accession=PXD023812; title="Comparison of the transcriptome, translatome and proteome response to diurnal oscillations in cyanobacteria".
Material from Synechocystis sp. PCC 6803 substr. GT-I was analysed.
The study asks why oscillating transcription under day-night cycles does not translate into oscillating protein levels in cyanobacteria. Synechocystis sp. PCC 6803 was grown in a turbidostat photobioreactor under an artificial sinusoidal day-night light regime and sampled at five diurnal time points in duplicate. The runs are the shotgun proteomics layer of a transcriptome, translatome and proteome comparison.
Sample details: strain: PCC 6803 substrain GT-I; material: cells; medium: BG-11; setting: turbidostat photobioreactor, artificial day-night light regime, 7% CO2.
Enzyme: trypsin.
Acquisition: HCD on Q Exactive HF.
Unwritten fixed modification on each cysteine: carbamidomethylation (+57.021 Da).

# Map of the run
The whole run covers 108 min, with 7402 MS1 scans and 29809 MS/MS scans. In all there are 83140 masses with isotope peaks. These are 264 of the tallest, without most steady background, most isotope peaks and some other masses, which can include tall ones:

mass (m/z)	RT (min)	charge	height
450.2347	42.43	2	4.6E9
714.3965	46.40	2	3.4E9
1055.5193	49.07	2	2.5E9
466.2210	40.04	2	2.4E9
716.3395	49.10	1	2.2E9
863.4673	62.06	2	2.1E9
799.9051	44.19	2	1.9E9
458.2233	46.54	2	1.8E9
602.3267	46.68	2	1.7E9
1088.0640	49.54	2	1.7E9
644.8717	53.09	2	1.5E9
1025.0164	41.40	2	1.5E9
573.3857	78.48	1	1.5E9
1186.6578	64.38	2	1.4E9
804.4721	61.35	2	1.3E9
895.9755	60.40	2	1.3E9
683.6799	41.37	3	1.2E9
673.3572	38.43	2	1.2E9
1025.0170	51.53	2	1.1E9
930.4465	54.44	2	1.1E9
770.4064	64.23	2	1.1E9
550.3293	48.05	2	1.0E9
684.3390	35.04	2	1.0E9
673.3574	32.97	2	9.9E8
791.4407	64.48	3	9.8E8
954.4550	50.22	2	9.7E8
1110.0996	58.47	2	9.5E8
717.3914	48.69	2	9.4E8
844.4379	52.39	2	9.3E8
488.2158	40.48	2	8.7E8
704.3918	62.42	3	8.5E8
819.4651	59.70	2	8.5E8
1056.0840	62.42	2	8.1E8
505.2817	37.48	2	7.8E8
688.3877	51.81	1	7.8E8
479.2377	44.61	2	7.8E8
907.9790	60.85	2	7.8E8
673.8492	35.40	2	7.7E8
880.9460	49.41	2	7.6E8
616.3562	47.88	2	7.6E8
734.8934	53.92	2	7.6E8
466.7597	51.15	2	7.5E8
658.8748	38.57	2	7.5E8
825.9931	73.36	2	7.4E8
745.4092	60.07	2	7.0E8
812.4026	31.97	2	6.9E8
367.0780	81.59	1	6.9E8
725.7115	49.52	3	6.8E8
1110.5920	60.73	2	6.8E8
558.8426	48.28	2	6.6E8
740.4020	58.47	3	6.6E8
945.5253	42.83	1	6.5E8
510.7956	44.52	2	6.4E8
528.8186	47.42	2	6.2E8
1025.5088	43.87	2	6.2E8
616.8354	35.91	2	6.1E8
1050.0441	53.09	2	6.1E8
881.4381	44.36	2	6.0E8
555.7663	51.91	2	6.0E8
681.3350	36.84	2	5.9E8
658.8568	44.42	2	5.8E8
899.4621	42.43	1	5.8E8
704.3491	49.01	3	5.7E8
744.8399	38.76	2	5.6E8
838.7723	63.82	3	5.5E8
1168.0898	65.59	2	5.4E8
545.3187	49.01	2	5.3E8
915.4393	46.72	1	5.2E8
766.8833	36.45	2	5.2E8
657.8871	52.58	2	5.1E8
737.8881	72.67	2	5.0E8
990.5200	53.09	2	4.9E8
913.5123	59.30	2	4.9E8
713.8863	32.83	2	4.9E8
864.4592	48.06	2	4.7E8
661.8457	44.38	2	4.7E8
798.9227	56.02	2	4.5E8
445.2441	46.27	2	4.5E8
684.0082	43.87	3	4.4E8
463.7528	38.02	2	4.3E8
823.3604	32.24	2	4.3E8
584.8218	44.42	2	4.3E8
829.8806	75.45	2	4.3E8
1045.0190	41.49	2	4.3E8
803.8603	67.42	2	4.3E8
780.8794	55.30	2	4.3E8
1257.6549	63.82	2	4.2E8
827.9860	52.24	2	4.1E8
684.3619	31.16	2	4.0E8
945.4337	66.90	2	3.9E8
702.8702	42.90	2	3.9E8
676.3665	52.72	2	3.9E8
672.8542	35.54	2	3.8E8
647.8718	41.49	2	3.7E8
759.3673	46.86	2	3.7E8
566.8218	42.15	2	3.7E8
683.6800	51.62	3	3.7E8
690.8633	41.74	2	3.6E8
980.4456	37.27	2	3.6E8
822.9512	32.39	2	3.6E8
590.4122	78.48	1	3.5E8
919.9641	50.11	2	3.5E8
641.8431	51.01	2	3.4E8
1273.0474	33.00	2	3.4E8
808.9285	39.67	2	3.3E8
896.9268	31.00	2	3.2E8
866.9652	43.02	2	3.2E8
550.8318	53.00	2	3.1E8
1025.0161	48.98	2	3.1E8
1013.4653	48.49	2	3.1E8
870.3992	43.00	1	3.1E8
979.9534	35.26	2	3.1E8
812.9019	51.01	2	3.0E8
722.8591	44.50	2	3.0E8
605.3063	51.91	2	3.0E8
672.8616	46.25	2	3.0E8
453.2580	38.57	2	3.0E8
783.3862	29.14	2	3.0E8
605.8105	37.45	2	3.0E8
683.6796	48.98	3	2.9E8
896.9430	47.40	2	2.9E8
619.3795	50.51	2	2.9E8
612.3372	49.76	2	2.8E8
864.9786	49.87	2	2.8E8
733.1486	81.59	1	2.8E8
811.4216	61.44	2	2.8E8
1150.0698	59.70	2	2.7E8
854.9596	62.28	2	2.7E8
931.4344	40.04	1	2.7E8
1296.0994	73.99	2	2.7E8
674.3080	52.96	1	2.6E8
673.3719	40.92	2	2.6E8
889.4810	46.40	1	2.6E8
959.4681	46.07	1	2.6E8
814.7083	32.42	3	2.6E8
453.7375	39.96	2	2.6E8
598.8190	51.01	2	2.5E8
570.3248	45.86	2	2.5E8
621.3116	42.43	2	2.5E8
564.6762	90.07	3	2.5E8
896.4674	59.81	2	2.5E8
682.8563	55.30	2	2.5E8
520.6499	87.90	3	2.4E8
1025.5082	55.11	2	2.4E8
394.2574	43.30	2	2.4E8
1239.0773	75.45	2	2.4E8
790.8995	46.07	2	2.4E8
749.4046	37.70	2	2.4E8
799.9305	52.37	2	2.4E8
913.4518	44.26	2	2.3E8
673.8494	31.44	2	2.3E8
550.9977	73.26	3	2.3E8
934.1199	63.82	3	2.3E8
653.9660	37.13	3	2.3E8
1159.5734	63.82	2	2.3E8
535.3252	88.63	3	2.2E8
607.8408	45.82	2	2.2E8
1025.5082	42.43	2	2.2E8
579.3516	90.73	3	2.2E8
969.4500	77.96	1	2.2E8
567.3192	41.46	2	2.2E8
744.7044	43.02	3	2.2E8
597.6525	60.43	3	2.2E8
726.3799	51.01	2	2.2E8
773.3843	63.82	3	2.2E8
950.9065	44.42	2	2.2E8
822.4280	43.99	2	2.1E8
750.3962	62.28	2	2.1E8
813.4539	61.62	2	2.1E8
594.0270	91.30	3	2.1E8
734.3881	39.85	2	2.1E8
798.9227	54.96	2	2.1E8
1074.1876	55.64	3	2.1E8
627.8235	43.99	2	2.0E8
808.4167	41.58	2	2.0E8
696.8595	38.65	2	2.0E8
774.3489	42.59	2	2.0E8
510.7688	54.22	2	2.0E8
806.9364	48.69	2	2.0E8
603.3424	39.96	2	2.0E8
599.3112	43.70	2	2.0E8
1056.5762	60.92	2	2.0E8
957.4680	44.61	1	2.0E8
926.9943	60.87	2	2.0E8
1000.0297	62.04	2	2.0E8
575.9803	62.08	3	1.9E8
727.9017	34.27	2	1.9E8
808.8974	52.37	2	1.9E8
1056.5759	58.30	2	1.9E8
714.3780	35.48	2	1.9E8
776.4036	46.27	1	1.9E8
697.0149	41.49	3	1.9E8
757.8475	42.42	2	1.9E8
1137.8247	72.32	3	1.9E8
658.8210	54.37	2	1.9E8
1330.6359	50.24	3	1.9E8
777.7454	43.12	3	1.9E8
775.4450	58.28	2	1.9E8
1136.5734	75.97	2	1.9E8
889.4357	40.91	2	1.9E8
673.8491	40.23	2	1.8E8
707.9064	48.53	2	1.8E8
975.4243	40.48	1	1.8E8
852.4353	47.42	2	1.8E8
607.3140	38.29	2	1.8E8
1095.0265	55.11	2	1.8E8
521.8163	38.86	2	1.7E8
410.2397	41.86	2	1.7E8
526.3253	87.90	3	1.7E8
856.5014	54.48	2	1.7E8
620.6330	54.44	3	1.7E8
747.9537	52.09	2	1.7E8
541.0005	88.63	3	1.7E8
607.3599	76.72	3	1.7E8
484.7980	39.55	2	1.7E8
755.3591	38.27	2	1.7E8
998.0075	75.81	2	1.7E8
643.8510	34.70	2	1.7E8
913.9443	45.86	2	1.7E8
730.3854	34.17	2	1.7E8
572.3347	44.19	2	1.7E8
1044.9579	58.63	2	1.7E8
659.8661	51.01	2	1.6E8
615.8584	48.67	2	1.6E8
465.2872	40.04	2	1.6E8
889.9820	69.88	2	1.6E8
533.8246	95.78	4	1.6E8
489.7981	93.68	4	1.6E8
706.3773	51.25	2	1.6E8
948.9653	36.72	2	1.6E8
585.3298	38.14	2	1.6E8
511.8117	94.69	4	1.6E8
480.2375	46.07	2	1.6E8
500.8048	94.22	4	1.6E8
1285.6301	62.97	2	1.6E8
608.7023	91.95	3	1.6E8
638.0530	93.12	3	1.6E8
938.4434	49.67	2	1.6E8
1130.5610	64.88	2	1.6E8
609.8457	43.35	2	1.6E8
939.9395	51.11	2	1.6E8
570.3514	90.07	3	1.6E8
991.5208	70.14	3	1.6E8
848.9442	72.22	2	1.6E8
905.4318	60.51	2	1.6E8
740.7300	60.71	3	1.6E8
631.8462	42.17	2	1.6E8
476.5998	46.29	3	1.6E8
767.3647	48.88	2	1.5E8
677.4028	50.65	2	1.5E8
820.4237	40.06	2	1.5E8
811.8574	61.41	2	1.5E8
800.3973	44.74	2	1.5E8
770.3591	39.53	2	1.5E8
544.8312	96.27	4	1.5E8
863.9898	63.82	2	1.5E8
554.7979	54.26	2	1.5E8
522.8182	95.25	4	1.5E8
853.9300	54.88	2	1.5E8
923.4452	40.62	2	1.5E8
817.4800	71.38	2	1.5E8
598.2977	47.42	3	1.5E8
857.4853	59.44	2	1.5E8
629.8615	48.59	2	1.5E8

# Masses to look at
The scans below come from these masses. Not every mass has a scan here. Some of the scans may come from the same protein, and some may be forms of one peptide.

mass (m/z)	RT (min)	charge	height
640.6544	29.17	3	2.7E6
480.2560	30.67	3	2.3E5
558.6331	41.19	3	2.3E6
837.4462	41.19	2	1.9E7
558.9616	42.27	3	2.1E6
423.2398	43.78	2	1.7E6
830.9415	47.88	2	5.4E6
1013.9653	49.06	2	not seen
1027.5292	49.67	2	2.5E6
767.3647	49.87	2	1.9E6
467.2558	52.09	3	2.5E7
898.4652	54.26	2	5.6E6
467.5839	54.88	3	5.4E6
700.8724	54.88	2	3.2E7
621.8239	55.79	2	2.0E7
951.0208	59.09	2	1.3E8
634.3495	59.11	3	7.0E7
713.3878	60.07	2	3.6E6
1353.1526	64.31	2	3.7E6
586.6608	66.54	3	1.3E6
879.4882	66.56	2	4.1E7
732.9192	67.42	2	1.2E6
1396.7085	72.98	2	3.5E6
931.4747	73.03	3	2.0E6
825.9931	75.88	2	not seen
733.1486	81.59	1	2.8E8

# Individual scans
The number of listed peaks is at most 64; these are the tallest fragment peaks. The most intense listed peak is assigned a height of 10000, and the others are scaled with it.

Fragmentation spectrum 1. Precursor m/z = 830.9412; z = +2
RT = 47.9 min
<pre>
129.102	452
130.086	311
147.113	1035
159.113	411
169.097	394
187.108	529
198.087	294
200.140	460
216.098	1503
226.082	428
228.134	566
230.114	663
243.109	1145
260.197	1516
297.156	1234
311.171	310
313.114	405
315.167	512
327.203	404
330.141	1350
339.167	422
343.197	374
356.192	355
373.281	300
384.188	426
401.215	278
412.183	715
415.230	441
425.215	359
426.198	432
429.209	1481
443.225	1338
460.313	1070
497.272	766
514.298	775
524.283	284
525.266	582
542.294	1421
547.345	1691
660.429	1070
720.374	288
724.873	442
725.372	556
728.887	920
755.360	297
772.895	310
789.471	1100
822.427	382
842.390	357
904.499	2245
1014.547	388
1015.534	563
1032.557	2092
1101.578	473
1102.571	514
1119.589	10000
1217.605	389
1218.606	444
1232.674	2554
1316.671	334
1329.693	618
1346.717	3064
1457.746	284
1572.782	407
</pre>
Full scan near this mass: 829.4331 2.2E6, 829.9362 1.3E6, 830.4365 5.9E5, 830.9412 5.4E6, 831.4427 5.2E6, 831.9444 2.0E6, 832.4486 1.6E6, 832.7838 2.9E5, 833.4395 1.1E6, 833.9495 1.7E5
Best hit: VSQNLSQDELSSILK
Reliability: 0.99
Explained peaks: 147.113 is y1, 260.197 is y2, 373.281 is y3, 460.313 is y4, 547.345 is y5, 660.429 is y6, 789.471 is y7, 904.499 is y8, 1032.557 is y9, 1119.589 is y10, 1232.674 is y11, 1346.717 is y12, 187.108 is b2, 315.167 is b3, 429.209 is b4, 542.294 is b5, 129.102 is y1-H2O, 130.086 is y1-NH3, 1014.547 is y9-H2O, 1015.534 is y9-NH3, 1101.578 is y10-H2O, 1102.571 is y10-NH3, 1329.693 is y12-NH3, 1457.746 is y13-NH3, 728.887 is y13-H2O++, 772.895 is y14-NH3++, 169.097 is b2-H2O, 297.156 is b3-H2O, 412.183 is b4-NH3, 524.283 is b5-H2O, 525.266 is b5-NH3, 159.113 is a2, 401.215 is a4, 514.298 is a5, 822.427 is p-NH3++, 198.087 is int(SQ-H2O), 200.140 is int(NL-CO), 216.098 is int(SQ), 228.134 is int(NL), 243.109 is int(QN), 330.141 is int(SQN), 356.192 is int(QNL), 443.225 is int(SQNL)

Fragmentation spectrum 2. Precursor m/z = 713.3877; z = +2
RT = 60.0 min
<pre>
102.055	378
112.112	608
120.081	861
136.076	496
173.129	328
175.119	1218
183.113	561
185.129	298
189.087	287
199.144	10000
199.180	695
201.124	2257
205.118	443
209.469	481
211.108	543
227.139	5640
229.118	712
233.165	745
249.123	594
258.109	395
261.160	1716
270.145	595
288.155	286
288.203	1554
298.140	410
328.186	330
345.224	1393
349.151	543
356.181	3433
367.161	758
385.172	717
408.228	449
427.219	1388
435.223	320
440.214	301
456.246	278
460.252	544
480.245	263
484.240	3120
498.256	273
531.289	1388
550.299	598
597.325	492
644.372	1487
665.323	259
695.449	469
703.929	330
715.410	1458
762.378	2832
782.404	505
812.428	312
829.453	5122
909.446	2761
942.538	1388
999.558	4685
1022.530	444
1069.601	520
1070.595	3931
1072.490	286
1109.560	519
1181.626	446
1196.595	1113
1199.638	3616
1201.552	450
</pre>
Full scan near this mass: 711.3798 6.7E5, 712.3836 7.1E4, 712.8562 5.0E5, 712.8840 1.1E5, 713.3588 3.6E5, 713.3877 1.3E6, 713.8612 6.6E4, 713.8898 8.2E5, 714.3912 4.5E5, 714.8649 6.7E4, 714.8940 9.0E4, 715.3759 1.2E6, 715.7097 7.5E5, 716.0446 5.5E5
Best hit: [+26.0157]-SLEAGINALADAVR
Reliability: 0.80
Explained peaks: 175.119 is y1, 345.224 is y3, 460.252 is y4, 531.289 is y5, 644.372 is y6, 715.410 is y7, 829.453 is y8, 942.538 is y9, 999.558 is y10, 1070.595 is y11, 1199.638 is y12, 227.139 is b2, 356.181 is b3, 427.219 is b4, 484.240 is b5, 597.325 is b6, 782.404 is b8, 812.428 is y8-NH3, 1181.626 is y12-H2O, 199.144 is a2, 328.186 is a3, 456.246 is a5, 185.129 is int(AL), 258.109 is int(EAG), 102.055 is imm. E

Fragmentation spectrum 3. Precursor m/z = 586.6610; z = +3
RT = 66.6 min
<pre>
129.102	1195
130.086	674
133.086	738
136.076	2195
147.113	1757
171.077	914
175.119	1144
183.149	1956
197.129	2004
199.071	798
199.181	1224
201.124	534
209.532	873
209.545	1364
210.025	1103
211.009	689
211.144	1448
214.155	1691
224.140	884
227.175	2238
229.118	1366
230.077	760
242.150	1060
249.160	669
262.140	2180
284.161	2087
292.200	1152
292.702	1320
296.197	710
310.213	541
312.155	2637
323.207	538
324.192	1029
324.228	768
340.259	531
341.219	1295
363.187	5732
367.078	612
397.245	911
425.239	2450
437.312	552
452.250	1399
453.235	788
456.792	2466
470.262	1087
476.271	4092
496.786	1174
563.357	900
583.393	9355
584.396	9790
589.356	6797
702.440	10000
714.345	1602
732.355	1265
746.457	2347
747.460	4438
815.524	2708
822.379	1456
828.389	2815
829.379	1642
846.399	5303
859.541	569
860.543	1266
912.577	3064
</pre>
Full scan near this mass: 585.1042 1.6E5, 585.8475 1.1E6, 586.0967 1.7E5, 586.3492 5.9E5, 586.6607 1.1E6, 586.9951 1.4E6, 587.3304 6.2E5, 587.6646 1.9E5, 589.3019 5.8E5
Best hit: QLVEFDNPLILITDK
Reliability: 0.99
Explained peaks: 147.113 is y1, 262.140 is y2, 363.187 is y3, 476.271 is y4, 589.356 is y5, 702.440 is y6, 815.524 is y7, 912.577 is y8, 456.792 is y8++, 242.150 is b2, 341.219 is b3, 470.262 is b4, 732.355 is b6, 846.399 is b7, 129.102 is y1-H2O, 130.086 is y1-NH3, 224.140 is b2-H2O, 323.207 is b3-H2O, 324.192 is b3-NH3, 452.250 is b4-H2O, 453.235 is b4-NH3, 714.345 is b6-H2O, 828.389 is b7-H2O, 829.379 is b7-NH3, 214.155 is a2, 183.149 is int(PL-CO), 199.181 is int(LI-CO), 201.124 is int(VE-CO), 211.144 is int(PL), 227.175 is int(LI), 229.118 is int(VE), 230.077 is int(DN), 324.228 is int(PLI), 340.259 is int(LIL), 437.312 is int(PLIL)

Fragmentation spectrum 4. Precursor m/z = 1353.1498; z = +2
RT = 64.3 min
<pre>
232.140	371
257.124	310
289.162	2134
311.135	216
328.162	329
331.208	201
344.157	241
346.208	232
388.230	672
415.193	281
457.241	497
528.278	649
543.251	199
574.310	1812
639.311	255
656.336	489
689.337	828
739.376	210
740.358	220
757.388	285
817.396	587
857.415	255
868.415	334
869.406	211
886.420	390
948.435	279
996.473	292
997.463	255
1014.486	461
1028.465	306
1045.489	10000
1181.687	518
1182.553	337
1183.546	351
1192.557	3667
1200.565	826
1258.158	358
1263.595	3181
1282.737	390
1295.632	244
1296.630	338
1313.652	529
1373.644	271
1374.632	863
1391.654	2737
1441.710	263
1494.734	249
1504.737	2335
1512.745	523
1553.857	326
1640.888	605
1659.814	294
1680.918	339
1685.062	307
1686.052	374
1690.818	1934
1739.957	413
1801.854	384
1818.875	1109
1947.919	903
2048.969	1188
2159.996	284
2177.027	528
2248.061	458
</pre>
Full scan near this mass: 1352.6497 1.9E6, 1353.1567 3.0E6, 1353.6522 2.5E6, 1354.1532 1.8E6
Best hit: unidentified

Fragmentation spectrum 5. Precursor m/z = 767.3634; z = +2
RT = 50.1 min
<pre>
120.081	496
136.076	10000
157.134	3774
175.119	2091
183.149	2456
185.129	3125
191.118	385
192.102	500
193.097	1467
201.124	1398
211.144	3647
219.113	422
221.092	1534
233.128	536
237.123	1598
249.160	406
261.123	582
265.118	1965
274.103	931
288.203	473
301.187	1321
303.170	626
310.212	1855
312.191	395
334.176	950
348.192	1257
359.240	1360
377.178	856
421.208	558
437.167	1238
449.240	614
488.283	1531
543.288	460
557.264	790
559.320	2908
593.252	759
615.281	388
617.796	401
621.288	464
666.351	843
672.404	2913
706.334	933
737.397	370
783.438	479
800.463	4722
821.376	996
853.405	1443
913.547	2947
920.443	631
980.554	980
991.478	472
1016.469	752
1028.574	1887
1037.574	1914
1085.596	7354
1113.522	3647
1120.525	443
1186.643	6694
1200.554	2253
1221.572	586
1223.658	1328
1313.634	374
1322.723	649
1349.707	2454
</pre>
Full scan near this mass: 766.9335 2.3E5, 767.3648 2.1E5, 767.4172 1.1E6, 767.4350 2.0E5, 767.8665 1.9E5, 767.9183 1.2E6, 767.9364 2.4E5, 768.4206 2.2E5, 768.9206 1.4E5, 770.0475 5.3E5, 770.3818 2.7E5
Best hit: GYISPYFITDSDR
Reliability: 0.99
Explained peaks: 175.119 is y1, 377.178 is y3, 593.252 is y5, 706.334 is y6, 853.405 is y7, 1016.469 is y8, 1113.522 is y9, 557.264 is y9++, 1200.554 is y10, 1313.634 is y11, 221.092 is b2, 334.176 is b3, 421.208 is b4, 193.097 is a2, 120.081 is imm. F, 136.076 is imm. Y
Probable second peptide in the scan: ALYTGDIQLAEAIR (2+, m/z 767.42): 185.129 is b2, 288.203 is y2, 348.192 is b3, 359.240 is y3, 449.240 is b4, 488.283 is y4, 559.320 is y5, 621.288 is b6, 672.404 is y6, 800.463 is y7, 913.547 is y8, 1028.574 is y9, 1085.596 is y10, 1186.643 is y11, 1349.707 is y12

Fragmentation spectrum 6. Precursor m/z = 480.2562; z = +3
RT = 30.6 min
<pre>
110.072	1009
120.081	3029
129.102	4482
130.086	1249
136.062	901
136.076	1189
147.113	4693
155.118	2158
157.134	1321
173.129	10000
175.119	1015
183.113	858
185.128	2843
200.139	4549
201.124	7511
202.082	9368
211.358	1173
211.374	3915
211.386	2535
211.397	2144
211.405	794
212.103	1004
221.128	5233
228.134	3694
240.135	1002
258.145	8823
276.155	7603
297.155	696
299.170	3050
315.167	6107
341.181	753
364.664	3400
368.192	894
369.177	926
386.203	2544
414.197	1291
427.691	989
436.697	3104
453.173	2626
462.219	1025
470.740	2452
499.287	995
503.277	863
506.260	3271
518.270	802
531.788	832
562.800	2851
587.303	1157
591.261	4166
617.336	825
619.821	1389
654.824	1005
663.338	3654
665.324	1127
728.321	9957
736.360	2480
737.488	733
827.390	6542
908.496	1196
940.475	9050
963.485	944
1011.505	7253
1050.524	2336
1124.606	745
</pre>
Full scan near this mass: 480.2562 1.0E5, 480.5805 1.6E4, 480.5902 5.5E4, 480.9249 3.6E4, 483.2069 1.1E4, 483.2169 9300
Best hit: LSNLALVHEADEK
Reliability: 0.99
Explained peaks: 147.113 is y1, 276.155 is y2, 462.219 is y4, 591.261 is y5, 728.321 is y6, 364.664 is y6++, 827.390 is y7, 414.197 is y7++, 940.475 is y8, 470.740 is y8++, 1011.505 is y9, 506.260 is y9++, 562.800 is y10++, 619.821 is y11++, 663.338 is y12++, 201.124 is b2, 315.167 is b3, 499.287 is b5, 129.102 is y1-H2O, 130.086 is y1-NH3, 258.145 is y2-H2O, 654.824 is y12-NH3++, 183.113 is b2-H2O, 297.155 is b3-H2O, 173.129 is a2, 157.134 is int(LA-CO), 185.128 is int(LA), 200.139 is int(NL-CO), 202.082 is int(SN), 228.134 is int(NL), 299.170 is int(NLA), 386.203 is int(SNLA), 453.173 is int(HEAD), 110.072 is imm. H

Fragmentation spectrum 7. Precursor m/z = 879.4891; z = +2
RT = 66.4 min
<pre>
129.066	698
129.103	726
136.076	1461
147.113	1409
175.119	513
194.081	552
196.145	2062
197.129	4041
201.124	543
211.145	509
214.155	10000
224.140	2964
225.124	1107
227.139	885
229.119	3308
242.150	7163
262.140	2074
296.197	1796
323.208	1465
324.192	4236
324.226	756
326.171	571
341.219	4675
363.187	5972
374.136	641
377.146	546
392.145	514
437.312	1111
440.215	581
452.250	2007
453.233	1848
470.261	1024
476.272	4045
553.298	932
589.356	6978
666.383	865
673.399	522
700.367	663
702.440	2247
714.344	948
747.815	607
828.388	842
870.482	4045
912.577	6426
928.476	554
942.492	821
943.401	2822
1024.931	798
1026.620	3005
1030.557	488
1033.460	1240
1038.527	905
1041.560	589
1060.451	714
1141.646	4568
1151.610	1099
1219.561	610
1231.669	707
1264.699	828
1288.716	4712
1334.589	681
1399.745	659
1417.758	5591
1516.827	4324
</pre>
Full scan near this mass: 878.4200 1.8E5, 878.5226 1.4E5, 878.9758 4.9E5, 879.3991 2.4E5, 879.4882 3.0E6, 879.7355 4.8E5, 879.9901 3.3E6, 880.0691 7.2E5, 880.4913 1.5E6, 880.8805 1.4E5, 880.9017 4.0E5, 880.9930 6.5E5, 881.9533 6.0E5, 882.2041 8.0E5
The same neutral mass as scan 3, in a different charge state and at about the same time. Recurring here: that scan's b4, y1, y2, y3, y4, y5, y6 and y8.
Best hit: QLVEFDNPLILITDK
Reliability: 0.99
Explained peaks: 147.113 is y1, 262.140 is y2, 363.187 is y3, 476.272 is y4, 589.356 is y5, 702.440 is y6, 912.577 is y8, 1026.620 is y9, 1141.646 is y10, 1288.716 is y11, 1417.758 is y12, 1516.827 is y13, 242.150 is b2, 341.219 is b3, 470.261 is b4, 129.103 is y1-H2O, 1399.745 is y12-H2O, 224.140 is b2-H2O, 225.124 is b2-NH3, 323.208 is b3-H2O, 324.192 is b3-NH3, 452.250 is b4-H2O, 453.233 is b4-NH3, 714.344 is b6-H2O, 828.388 is b7-H2O, 1038.527 is b9-H2O, 1151.610 is b10-H2O, 1264.699 is b11-H2O, 214.155 is a2, 870.482 is p-H2O++, 201.124 is int(VE-CO), 211.145 is int(PL), 229.119 is int(VE), 324.226 is int(PLI), 374.136 is int(EFD-H2O), 377.146 is int(FDN), 392.145 is int(EFD), 437.312 is int(PLIL), 440.215 is int(DNPL)

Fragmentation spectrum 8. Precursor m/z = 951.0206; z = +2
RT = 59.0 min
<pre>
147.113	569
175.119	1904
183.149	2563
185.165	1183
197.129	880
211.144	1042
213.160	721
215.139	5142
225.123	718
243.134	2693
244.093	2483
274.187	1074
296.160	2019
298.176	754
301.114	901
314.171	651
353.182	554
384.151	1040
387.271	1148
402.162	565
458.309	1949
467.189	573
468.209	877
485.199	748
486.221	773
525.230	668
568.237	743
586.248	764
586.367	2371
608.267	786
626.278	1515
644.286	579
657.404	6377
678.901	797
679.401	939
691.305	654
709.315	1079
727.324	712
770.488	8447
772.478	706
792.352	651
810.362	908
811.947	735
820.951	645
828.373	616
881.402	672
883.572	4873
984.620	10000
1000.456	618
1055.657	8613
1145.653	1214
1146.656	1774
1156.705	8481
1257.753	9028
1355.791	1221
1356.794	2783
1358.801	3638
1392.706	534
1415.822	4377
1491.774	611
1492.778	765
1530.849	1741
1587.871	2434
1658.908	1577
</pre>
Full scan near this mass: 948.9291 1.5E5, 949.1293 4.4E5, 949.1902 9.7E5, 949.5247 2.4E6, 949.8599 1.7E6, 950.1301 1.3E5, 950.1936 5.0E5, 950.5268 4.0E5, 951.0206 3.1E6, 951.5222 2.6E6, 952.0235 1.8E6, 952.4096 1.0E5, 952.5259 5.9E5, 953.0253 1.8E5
Best hit: EIAGDGTTTATIIAQALVR
Reliability: 0.99
Explained peaks: 175.119 is y1, 274.187 is y2, 387.271 is y3, 458.309 is y4, 586.367 is y5, 657.404 is y6, 770.488 is y7, 883.572 is y8, 984.620 is y9, 1055.657 is y10, 1156.705 is y11, 1257.753 is y12, 1358.801 is y13, 1415.822 is y14, 1530.849 is y15, 1587.871 is y16, 1658.908 is y17, 243.134 is b2, 314.171 is b3, 486.221 is b5, 644.286 is b7, 820.951 is y17-H2O++, 225.123 is b2-H2O, 296.160 is b3-H2O, 353.182 is b4-H2O, 468.209 is b5-H2O, 525.230 is b6-H2O, 626.278 is b7-H2O, 727.324 is b8-H2O, 828.373 is b9-H2O, 1000.456 is b11-H2O, 215.139 is a2, 185.165 is int(LV-CO), 213.160 is int(LV), 244.093 is int(AGD), 301.114 is int(AGDG)

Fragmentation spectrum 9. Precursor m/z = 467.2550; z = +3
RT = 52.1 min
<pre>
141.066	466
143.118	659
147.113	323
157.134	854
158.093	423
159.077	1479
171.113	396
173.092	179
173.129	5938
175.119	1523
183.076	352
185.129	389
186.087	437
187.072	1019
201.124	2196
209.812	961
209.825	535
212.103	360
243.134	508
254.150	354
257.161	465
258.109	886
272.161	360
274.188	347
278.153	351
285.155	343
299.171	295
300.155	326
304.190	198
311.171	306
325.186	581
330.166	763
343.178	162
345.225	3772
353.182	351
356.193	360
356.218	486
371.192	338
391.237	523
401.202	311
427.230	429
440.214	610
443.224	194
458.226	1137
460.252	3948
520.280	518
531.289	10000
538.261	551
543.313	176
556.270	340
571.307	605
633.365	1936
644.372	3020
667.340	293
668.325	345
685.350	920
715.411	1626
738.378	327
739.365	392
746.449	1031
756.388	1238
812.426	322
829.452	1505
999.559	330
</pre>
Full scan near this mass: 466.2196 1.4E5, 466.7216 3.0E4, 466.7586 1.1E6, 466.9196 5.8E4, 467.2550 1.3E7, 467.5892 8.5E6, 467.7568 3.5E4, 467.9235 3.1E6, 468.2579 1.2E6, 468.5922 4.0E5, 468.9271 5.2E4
Best hit: SLEAGINALADAVR
Reliability: 0.99
Explained peaks: 175.119 is y1, 274.188 is y2, 345.225 is y3, 460.252 is y4, 531.289 is y5, 644.372 is y6, 715.411 is y7, 829.452 is y8, 999.559 is y10, 201.124 is b2, 330.166 is b3, 401.202 is b4, 458.226 is b5, 571.307 is b6, 685.350 is b7, 756.388 is b8, 158.093 is y1-NH3, 257.161 is y2-NH3, 443.224 is y4-NH3, 812.426 is y8-NH3, 440.214 is b5-H2O, 667.340 is b7-H2O, 668.325 is b7-NH3, 738.378 is b8-H2O, 739.365 is b8-NH3, 173.129 is a2, 543.313 is a6, 143.118 is int(GI-CO), 157.134 is int(AL-CO), 171.113 is int(GI), 185.129 is int(AL), 186.087 is int(NA), 243.134 is int(LE), 258.109 is int(EAG), 285.155 is int(GIN), 299.171 is int(INA), 356.193 is int(AGIN), 371.192 is int(LEAG)
Probable second peptide in the scan: DAILELMK (2+, m/z 466.76): 147.113 is y1, 187.072 is b2, 278.153 is y2, 300.155 is b3, 391.237 is y3, 520.280 is y4, 633.365 is y5, 746.449 is y6

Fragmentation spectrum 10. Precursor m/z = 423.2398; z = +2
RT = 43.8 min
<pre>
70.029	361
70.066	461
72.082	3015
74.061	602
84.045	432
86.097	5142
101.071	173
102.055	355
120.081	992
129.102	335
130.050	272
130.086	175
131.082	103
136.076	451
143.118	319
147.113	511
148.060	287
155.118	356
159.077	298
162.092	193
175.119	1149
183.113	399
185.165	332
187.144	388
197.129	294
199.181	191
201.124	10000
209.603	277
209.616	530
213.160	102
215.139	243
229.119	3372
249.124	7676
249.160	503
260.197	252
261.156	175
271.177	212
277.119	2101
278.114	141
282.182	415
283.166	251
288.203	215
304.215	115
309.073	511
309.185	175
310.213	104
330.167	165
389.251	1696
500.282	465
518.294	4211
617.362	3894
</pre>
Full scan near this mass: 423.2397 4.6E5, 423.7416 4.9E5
Best hit: DLVTELR
Reliability: 0.80
Lower-ranked matches: DLVETLR (0.10)
The order of two neighbouring residues is in doubt.
Explained peaks, taking the likeliest candidate: 175.119 is y1, 288.203 is y2, 518.294 is y4, 617.362 is y5, 309.185 is y5++, 229.119 is b2, 271.177 is y2-NH3, 500.282 is y4-H2O, 201.124 is a2, 185.165 is int(LV-CO), 213.160 is int(LV), 330.167 is int(VTE), 72.082 is imm. V, 74.061 is imm. T, 84.045 is imm. E-H2O, 86.097 is imm. L/I, 102.055 is imm. E

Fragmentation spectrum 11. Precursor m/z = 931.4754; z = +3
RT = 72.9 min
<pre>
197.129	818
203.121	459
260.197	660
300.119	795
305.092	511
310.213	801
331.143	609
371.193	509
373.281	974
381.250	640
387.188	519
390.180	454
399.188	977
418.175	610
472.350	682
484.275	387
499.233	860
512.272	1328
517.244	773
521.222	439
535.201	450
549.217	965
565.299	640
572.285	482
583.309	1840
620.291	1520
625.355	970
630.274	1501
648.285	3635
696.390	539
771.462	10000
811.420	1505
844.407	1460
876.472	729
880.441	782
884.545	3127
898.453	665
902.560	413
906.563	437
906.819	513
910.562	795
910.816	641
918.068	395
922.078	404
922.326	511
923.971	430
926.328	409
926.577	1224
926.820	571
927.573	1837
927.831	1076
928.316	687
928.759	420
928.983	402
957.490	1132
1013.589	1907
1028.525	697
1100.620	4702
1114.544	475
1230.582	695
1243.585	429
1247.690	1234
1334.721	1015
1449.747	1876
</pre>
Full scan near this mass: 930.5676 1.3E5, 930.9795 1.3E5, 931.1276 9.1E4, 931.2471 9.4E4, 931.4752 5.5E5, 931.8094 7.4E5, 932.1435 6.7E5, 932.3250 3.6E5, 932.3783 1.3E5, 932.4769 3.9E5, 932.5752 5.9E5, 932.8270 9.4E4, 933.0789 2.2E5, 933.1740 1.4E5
Best hit: VMSCGIPVIASDIDSFSELPSDVLLK
Reliability: 0.99
Explained peaks: 260.197 is y2, 373.281 is y3, 472.350 is y4, 771.462 is y7, 884.545 is y8, 1013.589 is y9, 1100.620 is y10, 1247.690 is y11, 1334.721 is y12, 1449.747 is y13, 898.453 is y25+++, 535.201 is b5, 648.285 is b6, 844.407 is b8, 957.490 is b9, 1028.525 is b10, 1230.582 is b12, 630.274 is b6-H2O, 203.121 is a2, 620.291 is a6, 197.129 is int(PV), 300.119 is int(PSD), 305.092 is int(SCG), 310.213 is int(IPV), 331.143 is int(CGI), 381.250 is int(PVIA), 387.188 is int(IASD), 399.188 is int(PSDV), 418.175 is int(SCGI), 512.272 is int(PSDVL), 583.309 is int(PVIASD), 625.355 is int(PSDVLL)

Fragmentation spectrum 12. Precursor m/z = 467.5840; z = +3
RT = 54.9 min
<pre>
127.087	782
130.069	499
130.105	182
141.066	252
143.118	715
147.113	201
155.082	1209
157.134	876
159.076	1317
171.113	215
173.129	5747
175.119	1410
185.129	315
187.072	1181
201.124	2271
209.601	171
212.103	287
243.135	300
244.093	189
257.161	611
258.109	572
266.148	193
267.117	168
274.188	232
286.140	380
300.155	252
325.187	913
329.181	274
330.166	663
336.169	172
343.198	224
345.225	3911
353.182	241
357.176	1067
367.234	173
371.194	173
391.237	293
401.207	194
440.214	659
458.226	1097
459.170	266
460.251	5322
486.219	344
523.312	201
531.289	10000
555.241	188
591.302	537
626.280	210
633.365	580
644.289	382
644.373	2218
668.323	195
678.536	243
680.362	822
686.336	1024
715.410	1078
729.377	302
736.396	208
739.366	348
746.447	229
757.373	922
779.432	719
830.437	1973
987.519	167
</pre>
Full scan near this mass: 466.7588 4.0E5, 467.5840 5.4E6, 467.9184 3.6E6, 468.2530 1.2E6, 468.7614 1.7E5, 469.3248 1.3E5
Compared with scan 9, this peptide measures about 0.99 Da heavier. Recurring here: that scan's b5, y1, y2, y3, y4, y5, y6 and y7. Shifted by that mass: that scan's b7 to 686.336, b8 to 757.373, y8 to 830.437.
Best hit: SLEAGIN[+0.9840]ALADAVR
Reliability: 0.99
Explained peaks: 175.119 is y1, 274.188 is y2, 345.225 is y3, 460.251 is y4, 531.289 is y5, 266.148 is y5++, 644.373 is y6, 715.410 is y7, 830.437 is y8, 201.124 is b2, 330.166 is b3, 401.207 is b4, 458.226 is b5, 686.336 is b7, 757.373 is b8, 257.161 is y2-NH3, 440.214 is b5-H2O, 668.323 is b7-H2O, 739.366 is b8-H2O, 173.129 is a2, 729.377 is a8, 143.118 is int(GI-CO), 157.134 is int(AL-CO), 159.076 is int(N[+0.9840]A-CO), 171.113 is int(GI), 185.129 is int(AL), 187.072 is int(N[+0.9840]A), 243.135 is int(LE), 258.109 is int(EAG), 286.140 is int(GIN[+0.9840]), 300.155 is int(IN[+0.9840]A), 357.176 is int(AGIN[+0.9840]), 371.194 is int(LEAG)

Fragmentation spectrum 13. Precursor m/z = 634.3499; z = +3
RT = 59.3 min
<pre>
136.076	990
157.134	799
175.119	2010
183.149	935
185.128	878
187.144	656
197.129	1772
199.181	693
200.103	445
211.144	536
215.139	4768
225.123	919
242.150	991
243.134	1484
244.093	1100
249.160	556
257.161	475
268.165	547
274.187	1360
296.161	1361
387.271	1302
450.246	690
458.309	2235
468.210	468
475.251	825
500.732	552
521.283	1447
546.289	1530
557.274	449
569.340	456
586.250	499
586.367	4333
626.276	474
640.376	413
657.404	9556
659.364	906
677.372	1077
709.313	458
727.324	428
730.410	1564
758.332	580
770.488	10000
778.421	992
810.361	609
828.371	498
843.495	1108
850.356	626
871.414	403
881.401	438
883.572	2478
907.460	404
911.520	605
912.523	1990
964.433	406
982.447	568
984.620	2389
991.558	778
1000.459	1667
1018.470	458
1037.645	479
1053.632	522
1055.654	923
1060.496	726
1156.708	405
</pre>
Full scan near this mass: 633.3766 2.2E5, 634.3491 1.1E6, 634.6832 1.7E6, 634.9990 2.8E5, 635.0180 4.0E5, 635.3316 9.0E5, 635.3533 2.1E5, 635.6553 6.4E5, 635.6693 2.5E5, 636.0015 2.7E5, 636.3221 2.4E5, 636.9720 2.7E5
Same neutral mass as scan 8, in a different charge state and at about the same time. The peaks in common include that scan's y4, y5, y6, y7, y8, y9, y10 and y11.
Best hit: EIAGDGTTTATIIAQALVR
Reliability: 0.99
Explained peaks: 175.119 is y1, 274.187 is y2, 387.271 is y3, 458.309 is y4, 586.367 is y5, 657.404 is y6, 770.488 is y7, 883.572 is y8, 984.620 is y9, 1055.654 is y10, 1156.708 is y11, 243.134 is b2, 1018.470 is b11, 257.161 is y2-NH3, 569.340 is y5-NH3, 640.376 is y6-NH3, 1037.645 is y10-H2O, 225.123 is b2-H2O, 296.161 is b3-H2O, 468.210 is b5-H2O, 626.276 is b7-H2O, 727.324 is b8-H2O, 828.371 is b9-H2O, 1000.459 is b11-H2O, 215.139 is a2, 157.134 is int(IA-CO), 185.128 is int(IA), 200.103 is int(AQ), 242.150 is int(IAG), 244.093 is int(AGD)

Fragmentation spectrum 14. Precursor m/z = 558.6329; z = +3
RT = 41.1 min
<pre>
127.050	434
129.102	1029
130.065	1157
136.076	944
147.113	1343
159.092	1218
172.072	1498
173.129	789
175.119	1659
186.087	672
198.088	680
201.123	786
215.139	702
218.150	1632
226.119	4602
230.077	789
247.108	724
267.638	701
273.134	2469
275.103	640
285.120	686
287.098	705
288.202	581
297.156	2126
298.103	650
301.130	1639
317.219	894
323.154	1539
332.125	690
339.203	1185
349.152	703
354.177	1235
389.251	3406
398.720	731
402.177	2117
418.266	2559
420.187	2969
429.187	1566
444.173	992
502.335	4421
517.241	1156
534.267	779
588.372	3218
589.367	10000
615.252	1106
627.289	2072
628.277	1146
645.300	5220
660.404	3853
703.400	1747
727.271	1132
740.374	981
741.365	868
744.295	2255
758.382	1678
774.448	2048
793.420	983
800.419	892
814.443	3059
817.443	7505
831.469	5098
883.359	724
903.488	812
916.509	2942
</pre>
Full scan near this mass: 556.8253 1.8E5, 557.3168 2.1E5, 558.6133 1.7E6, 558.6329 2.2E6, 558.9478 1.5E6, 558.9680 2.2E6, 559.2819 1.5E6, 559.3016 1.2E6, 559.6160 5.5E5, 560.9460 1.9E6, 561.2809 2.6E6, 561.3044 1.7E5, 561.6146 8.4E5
Best hit: QYGAPQIVNDGITVAK
Reliability: 0.99
Explained peaks: 147.113 is y1, 218.150 is y2, 317.219 is y3, 418.266 is y4, 588.372 is y6, 703.400 is y7, 817.443 is y8, 916.509 is y9, 349.152 is b3, 420.187 is b4, 517.241 is b5, 645.300 is b6, 758.382 is b7, 129.102 is y1-H2O, 201.123 is y2-NH3, 800.419 is y8-NH3, 275.103 is b2-NH3, 332.125 is b3-NH3, 402.177 is b4-H2O, 627.289 is b6-H2O, 628.277 is b6-NH3, 740.374 is b7-H2O, 226.119 is int(GAP), 287.098 is int(NDG), 297.156 is int(APQ), 339.203 is int(PQI), 354.177 is int(GAPQ), 136.076 is imm. Y
Probable second peptide in the scan: NWQGEEVGNASLTLR (3+, m/z 558.61): 175.119 is y1, 288.202 is y2, 301.130 is b2, 389.251 is y3, 429.187 is b3, 502.335 is y4, 589.367 is y5, 615.252 is b5, 660.404 is y6, 744.295 is b6, 774.448 is y7, 831.469 is y8

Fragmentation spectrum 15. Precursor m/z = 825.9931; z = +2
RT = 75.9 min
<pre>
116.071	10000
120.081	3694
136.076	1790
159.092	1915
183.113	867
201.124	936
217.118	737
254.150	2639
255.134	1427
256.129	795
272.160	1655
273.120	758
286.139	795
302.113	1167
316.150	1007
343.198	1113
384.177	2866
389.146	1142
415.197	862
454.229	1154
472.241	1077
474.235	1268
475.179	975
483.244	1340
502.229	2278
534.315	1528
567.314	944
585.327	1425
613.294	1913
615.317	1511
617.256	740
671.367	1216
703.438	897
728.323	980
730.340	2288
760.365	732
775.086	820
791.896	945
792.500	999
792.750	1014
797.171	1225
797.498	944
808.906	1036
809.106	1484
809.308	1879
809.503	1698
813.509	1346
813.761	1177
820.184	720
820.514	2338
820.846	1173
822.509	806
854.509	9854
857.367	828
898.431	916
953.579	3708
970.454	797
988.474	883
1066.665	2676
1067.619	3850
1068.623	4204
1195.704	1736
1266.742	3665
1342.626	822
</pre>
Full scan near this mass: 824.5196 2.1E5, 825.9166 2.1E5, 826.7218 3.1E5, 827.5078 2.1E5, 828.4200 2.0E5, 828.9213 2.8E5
Best hit: ISAIAELVPVLEAVAR
Reliability: 0.90
Explained peaks: 854.509 is y8, 953.579 is y9, 1066.665 is y10, 1195.704 is y11, 1266.742 is y12, 201.124 is b2, 272.160 is b3, 585.327 is b6, 183.113 is b2-H2O, 254.150 is b3-H2O, 567.314 is b6-H2O, 343.198 is int(SAIA)

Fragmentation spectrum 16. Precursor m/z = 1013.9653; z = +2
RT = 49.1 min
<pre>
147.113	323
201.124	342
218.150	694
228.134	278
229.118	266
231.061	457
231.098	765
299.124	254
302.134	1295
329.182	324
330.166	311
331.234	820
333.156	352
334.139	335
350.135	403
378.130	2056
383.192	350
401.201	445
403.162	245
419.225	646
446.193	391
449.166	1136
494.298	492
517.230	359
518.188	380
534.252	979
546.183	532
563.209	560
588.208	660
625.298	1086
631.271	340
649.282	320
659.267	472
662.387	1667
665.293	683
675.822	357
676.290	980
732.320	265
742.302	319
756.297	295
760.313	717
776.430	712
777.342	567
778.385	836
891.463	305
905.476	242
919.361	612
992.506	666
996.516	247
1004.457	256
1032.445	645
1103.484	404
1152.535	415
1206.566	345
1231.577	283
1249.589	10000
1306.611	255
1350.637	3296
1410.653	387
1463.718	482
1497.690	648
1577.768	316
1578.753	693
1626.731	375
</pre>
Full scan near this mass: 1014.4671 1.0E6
Best hit: TEAVESGFDEAILMN[+0.9840]SQGK
Reliability: 0.98
Explained peaks: 147.113 is y1, 419.225 is y4, 534.252 is y5, 665.293 is y6, 891.463 is y8, 1206.566 is y11, 1410.653 is y13, 1497.690 is y14, 1626.731 is y15, 231.098 is b2, 302.134 is b3, 401.201 is b4, 517.230 is y5-NH3, 383.192 is b4-H2O

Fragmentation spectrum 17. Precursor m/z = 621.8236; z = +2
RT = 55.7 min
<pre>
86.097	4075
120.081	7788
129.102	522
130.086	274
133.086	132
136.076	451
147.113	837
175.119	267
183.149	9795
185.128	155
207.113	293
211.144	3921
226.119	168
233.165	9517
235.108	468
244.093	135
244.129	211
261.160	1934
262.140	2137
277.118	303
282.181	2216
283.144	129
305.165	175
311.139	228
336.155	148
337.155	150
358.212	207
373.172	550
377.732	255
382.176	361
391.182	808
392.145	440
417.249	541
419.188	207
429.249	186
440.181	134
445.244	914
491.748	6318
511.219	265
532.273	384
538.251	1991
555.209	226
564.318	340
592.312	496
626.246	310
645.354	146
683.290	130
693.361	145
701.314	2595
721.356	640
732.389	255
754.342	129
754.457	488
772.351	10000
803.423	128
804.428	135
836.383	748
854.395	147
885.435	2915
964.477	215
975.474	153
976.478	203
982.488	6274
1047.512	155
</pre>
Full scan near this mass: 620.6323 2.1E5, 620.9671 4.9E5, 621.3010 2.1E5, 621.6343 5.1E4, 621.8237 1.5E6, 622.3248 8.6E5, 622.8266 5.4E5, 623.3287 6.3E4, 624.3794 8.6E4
Best hit: FLPIAYFEDK
Reliability: 0.99
Explained peaks: 147.113 is y1, 262.140 is y2, 391.182 is y3, 538.251 is y4, 701.314 is y5, 772.351 is y6, 885.435 is y7, 982.488 is y8, 491.748 is y8++, 261.160 is b2, 358.212 is b3, 129.102 is y1-H2O, 130.086 is y1-NH3, 244.129 is y2-H2O, 373.172 is y3-H2O, 754.342 is y6-H2O, 964.477 is y8-H2O, 233.165 is a2, 183.149 is int(LP-CO), 185.128 is int(IA), 211.144 is int(LP), 277.118 is int(FE), 282.181 is int(PIA), 283.144 is int(YF-CO), 311.139 is int(YF), 382.176 is int(AYF), 392.145 is int(FED), 440.181 is int(YFE), 445.244 is int(PIAY), 511.219 is int(AYFE), 555.209 is int(YFED), 592.312 is int(PIAYF), 721.356 is int(PIAYFE), 86.097 is imm. L/I, 120.081 is imm. F, 136.076 is imm. Y
Probable second peptide in the scan: YATYAMLAGDASILDER (3+, m/z 620.63): 175.119 is y1, 235.108 is b2, 336.155 is b3, 419.188 is y3, 532.273 is y4, 645.354 is y5, 732.389 is y6, 803.423 is y7, 975.474 is y9

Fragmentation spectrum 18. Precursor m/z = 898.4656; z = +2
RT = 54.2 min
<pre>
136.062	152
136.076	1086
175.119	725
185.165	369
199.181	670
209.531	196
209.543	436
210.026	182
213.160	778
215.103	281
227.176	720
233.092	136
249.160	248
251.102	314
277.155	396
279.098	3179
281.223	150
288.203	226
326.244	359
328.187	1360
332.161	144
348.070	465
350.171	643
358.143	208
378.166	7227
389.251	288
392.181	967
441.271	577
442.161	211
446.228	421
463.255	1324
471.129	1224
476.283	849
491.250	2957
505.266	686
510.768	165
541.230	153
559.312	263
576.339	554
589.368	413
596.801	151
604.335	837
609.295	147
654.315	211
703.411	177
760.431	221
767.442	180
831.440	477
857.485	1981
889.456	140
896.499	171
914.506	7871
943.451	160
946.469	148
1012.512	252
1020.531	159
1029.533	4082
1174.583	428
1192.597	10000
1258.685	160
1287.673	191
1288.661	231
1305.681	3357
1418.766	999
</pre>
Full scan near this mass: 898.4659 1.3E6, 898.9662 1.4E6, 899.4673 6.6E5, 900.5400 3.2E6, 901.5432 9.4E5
Best hit: YDVLIYDGPGNLSTLR
Reliability: 0.99
Explained peaks: 175.119 is y1, 288.203 is y2, 389.251 is y3, 476.283 is y4, 589.368 is y5, 703.411 is y6, 760.431 is y7, 857.485 is y8, 914.506 is y9, 1029.533 is y10, 1192.597 is y11, 596.801 is y11++, 1305.681 is y12, 1418.766 is y13, 279.098 is b2, 378.166 is b3, 491.250 is b4, 604.335 is b5, 896.499 is y9-H2O, 1012.512 is y10-NH3, 1174.583 is y11-H2O, 1287.673 is y12-H2O, 1288.661 is y12-NH3, 251.102 is a2, 350.171 is a3, 463.255 is a4, 576.339 is a5, 889.456 is p-H2O++, 185.165 is int(VL-CO), 199.181 is int(LI-CO), 213.160 is int(VL), 215.103 is int(DV), 227.176 is int(LI), 249.160 is int(IY-CO), 277.155 is int(IY), 326.244 is int(VLI), 328.187 is int(DVL), 392.181 is int(IYD), 441.271 is int(DVLI), 505.266 is int(LIYD), 136.076 is imm. Y

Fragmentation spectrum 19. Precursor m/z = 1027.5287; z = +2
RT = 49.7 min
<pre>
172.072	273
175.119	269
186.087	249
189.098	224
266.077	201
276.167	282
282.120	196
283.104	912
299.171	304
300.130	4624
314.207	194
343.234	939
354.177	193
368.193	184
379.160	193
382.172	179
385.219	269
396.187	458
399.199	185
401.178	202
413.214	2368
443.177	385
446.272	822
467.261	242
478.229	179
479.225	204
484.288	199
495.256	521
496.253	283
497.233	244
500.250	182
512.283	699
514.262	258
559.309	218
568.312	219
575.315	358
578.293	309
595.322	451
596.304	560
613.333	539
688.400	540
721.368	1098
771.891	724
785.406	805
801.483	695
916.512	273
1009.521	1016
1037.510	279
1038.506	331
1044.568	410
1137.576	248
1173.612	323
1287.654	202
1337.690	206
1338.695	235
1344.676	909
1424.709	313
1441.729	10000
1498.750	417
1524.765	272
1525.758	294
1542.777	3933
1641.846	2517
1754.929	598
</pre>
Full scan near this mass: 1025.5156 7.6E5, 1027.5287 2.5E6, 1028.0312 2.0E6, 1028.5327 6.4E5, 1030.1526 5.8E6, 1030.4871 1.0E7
Best hit: NGQIVTPGNEQDILEGITR
Reliability: 0.99
Explained peaks: 175.119 is y1, 276.167 is y2, 446.272 is y4, 575.315 is y5, 688.400 is y6, 801.483 is y7, 916.512 is y8, 1044.568 is y9, 1173.612 is y10, 1287.654 is y11, 1344.676 is y12, 1441.729 is y13, 721.368 is y13++, 1542.777 is y14, 771.891 is y14++, 1641.846 is y15, 1754.929 is y16, 172.072 is b2, 300.130 is b3, 413.214 is b4, 512.283 is b5, 613.333 is b6, 1424.709 is y13-NH3, 1524.765 is y14-H2O, 1525.758 is y14-NH3, 282.120 is b3-H2O, 283.104 is b3-NH3, 396.187 is b4-NH3, 495.256 is b5-NH3, 595.322 is b6-H2O, 596.304 is b6-NH3, 385.219 is a4, 484.288 is a5, 186.087 is int(GQ), 299.171 is int(GQI), 314.207 is int(IVT)

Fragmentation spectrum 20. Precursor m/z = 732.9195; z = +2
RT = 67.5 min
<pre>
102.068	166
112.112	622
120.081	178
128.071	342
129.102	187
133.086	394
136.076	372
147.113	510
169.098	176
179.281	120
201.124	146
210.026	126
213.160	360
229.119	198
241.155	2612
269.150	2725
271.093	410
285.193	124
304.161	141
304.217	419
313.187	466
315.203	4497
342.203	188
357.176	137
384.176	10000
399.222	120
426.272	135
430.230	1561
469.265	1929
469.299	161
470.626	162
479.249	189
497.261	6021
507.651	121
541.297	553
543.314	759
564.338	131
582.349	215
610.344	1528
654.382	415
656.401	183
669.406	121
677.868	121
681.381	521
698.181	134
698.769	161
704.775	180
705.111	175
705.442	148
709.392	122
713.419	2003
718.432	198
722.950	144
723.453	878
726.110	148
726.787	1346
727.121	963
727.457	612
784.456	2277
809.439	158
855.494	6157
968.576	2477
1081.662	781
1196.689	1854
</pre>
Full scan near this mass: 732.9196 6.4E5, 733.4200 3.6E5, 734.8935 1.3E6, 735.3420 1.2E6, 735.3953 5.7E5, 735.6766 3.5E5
Best hit: [+26.0157]-IEDLIAAGIIDPAK
Reliability: 0.90
Explained peaks: 147.113 is y1, 315.203 is y3, 430.230 is y4, 543.314 is y5, 656.401 is y6, 713.419 is y7, 784.456 is y8, 855.494 is y9, 968.576 is y10, 1081.662 is y11, 1196.689 is y12, 269.150 is b2, 384.176 is b3, 497.261 is b4, 610.344 is b5, 681.381 is b6, 809.439 is b8, 129.102 is y1-H2O, 201.124 is y2-NH3, 479.249 is b4-H2O, 112.112 is a1, 241.155 is a2, 469.265 is a4, 582.349 is a5, 169.098 is int(PA), 229.119 is int(DL), 313.187 is int(IAAG), 342.203 is int(DLI), 399.222 is int(GIID)

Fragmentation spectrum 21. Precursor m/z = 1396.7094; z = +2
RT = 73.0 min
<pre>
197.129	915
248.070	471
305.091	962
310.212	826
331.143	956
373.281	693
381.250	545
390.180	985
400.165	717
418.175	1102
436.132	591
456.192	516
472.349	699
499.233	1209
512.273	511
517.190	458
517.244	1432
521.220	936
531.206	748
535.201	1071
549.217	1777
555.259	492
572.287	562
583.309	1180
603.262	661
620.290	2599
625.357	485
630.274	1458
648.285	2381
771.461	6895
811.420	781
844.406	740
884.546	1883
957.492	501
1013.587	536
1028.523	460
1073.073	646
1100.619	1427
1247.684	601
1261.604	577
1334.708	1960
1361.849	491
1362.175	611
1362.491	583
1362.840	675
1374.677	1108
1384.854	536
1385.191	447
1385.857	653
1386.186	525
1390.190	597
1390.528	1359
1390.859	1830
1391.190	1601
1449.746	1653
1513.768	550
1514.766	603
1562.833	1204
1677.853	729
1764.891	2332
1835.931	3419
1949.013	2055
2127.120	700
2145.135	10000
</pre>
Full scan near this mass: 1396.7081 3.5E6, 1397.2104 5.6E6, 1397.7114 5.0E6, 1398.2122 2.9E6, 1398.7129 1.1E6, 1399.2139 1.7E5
Same neutral mass as scan 11, at another charge and at about the same time. The peaks in common include scan 11's y3, y4, y7, y8, y9, y10, y11 and y13.
Best hit: VMSCGIPVIASDIDSFSELPSDVLLK
Reliability: 0.99
Explained peaks: 373.281 is y3, 472.349 is y4, 771.461 is y7, 884.546 is y8, 1013.587 is y9, 1100.619 is y10, 1247.684 is y11, 1449.746 is y13, 1562.833 is y14, 1677.853 is y15, 1764.891 is y16, 1835.931 is y17, 1949.013 is y18, 2145.135 is y20, 1073.073 is y20++, 535.201 is b5, 648.285 is b6, 844.406 is b8, 957.492 is b9, 1028.523 is b10, 2127.120 is y20-H2O, 517.190 is b5-H2O, 630.274 is b6-H2O, 620.290 is a6, 197.129 is int(PV), 248.070 is int(SC), 305.091 is int(SCG), 310.212 is int(IPV), 331.143 is int(CGI), 381.250 is int(PVIA), 418.175 is int(SCGI), 436.132 is int(MSCG), 512.273 is int(PSDVL), 583.309 is int(PVIASD), 625.357 is int(PSDVLL)

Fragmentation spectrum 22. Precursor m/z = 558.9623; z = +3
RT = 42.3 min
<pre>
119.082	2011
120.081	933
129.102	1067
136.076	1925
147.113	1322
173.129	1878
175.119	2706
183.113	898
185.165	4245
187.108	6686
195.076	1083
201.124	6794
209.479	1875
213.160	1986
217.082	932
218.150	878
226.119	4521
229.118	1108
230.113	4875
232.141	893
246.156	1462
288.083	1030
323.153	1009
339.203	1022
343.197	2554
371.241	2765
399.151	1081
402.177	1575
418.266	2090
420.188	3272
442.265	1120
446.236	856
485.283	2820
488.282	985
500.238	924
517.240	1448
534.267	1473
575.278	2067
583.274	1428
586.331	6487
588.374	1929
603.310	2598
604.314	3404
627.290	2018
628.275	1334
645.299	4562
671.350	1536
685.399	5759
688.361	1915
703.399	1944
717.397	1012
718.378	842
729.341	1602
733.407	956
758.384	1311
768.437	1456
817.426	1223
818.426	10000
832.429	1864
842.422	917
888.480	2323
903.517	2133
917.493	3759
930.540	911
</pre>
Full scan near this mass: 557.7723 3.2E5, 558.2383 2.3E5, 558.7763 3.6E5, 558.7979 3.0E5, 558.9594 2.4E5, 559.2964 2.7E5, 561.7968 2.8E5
Relative to scan 14, this peptide measures about 0.99 Da heavier. The peaks in common include that scan's b5, b6, b7, y1, y2, y4, y6 and y7. Shifted by that mass: that scan's y8 to 818.426, y9 to 917.493.
Best hit: QYGAPQIVN[+0.9840]DGITVAK
Reliability: 0.99
Explained peaks: 147.113 is y1, 218.150 is y2, 418.266 is y4, 588.374 is y6, 703.399 is y7, 818.426 is y8, 917.493 is y9, 420.188 is b4, 517.240 is b5, 645.299 is b6, 758.384 is b7, 129.102 is y1-H2O, 201.124 is y2-NH3, 343.197 is y7-H2O++, 402.177 is b4-H2O, 627.290 is b6-H2O, 628.275 is b6-NH3, 226.119 is int(GAP), 288.083 is int(N[+0.9840]DG), 339.203 is int(PQI), 136.076 is imm. Y

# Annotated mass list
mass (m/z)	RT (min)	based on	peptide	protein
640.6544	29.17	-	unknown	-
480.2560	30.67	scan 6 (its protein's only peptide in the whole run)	LSNLALVHEADEK	rpmI (rests on one peptide)
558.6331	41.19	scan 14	QYGAPQIVNDGITVAK	groEL2
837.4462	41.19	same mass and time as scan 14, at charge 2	QYGAPQIVNDGITVAK	groEL2
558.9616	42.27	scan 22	QYGAPQIVN[+0.9840]DGITVAK	groEL2
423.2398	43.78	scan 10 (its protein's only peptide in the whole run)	DLVTELR (uncertain)	Endopeptidase Clp (Q6ZEE7), if the peptide is right (rests on one peptide)
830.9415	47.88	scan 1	VSQNLSQDELSSILK	Slr1063 protein (P72899)
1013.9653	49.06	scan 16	TEAVESGFDEAILMN[+0.9840]SQGK	ilvE
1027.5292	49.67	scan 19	NGQIVTPGNEQDILEGITR	ilvE
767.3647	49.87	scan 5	GYISPYFITDSDR	groEL2
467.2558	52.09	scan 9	SLEAGINALADAVR	groEL2
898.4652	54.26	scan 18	YDVLIYDGPGNLSTLR	Slr1794 protein (P72799)
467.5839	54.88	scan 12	SLEAGIN[+0.9840]ALADAVR	groEL2
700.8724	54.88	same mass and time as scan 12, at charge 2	SLEAGIN[+0.9840]ALADAVR	groEL2
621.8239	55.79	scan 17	FLPIAYFEDK	ilvE
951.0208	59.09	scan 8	EIAGDGTTTATIIAQALVR	groEL2
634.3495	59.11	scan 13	EIAGDGTTTATIIAQALVR	groEL2
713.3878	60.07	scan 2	[+26.0157]-SLEAGINALADAVR (uncertain)	groEL2, if the peptide is right
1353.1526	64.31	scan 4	unknown	-
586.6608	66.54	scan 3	QLVEFDNPLILITDK	groEL2
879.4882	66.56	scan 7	QLVEFDNPLILITDK	groEL2
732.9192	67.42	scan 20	[+26.0157]-IEDLIAAGIIDPAK	groEL2
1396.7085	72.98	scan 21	VMSCGIPVIASDIDSFSELPSDVLLK	Slr1063 protein (P72899)
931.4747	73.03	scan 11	VMSCGIPVIASDIDSFSELPSDVLLK	Slr1063 protein (P72899)
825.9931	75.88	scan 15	ISAIAELVPVLEAVAR	groEL2
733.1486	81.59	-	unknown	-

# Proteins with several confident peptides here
- Scans 1, 11 and 21: 2 peptides of Slr1063 protein (slr1063, P72899). These scans cover residues 609-649 of its 689 residues.
- Scans 3, 5, 7, 8, 9, 12, 13, 14, 15, 20 and 22: 7 peptides of Chaperonin GroEL 2 (groEL2, P22034). These scans cover residues 14-27, 42-57, 82-100, 196-223, 225-240 and 487-500 of its 552 residues. Scan 2 may belong here too.
- Scans 16, 17 and 19: 3 peptides of Probable branched-chain-amino-acid aminotransferase (ilvE, P54691). These scans cover residues 4-13, 169-187 and 201-219 of its 305 residues.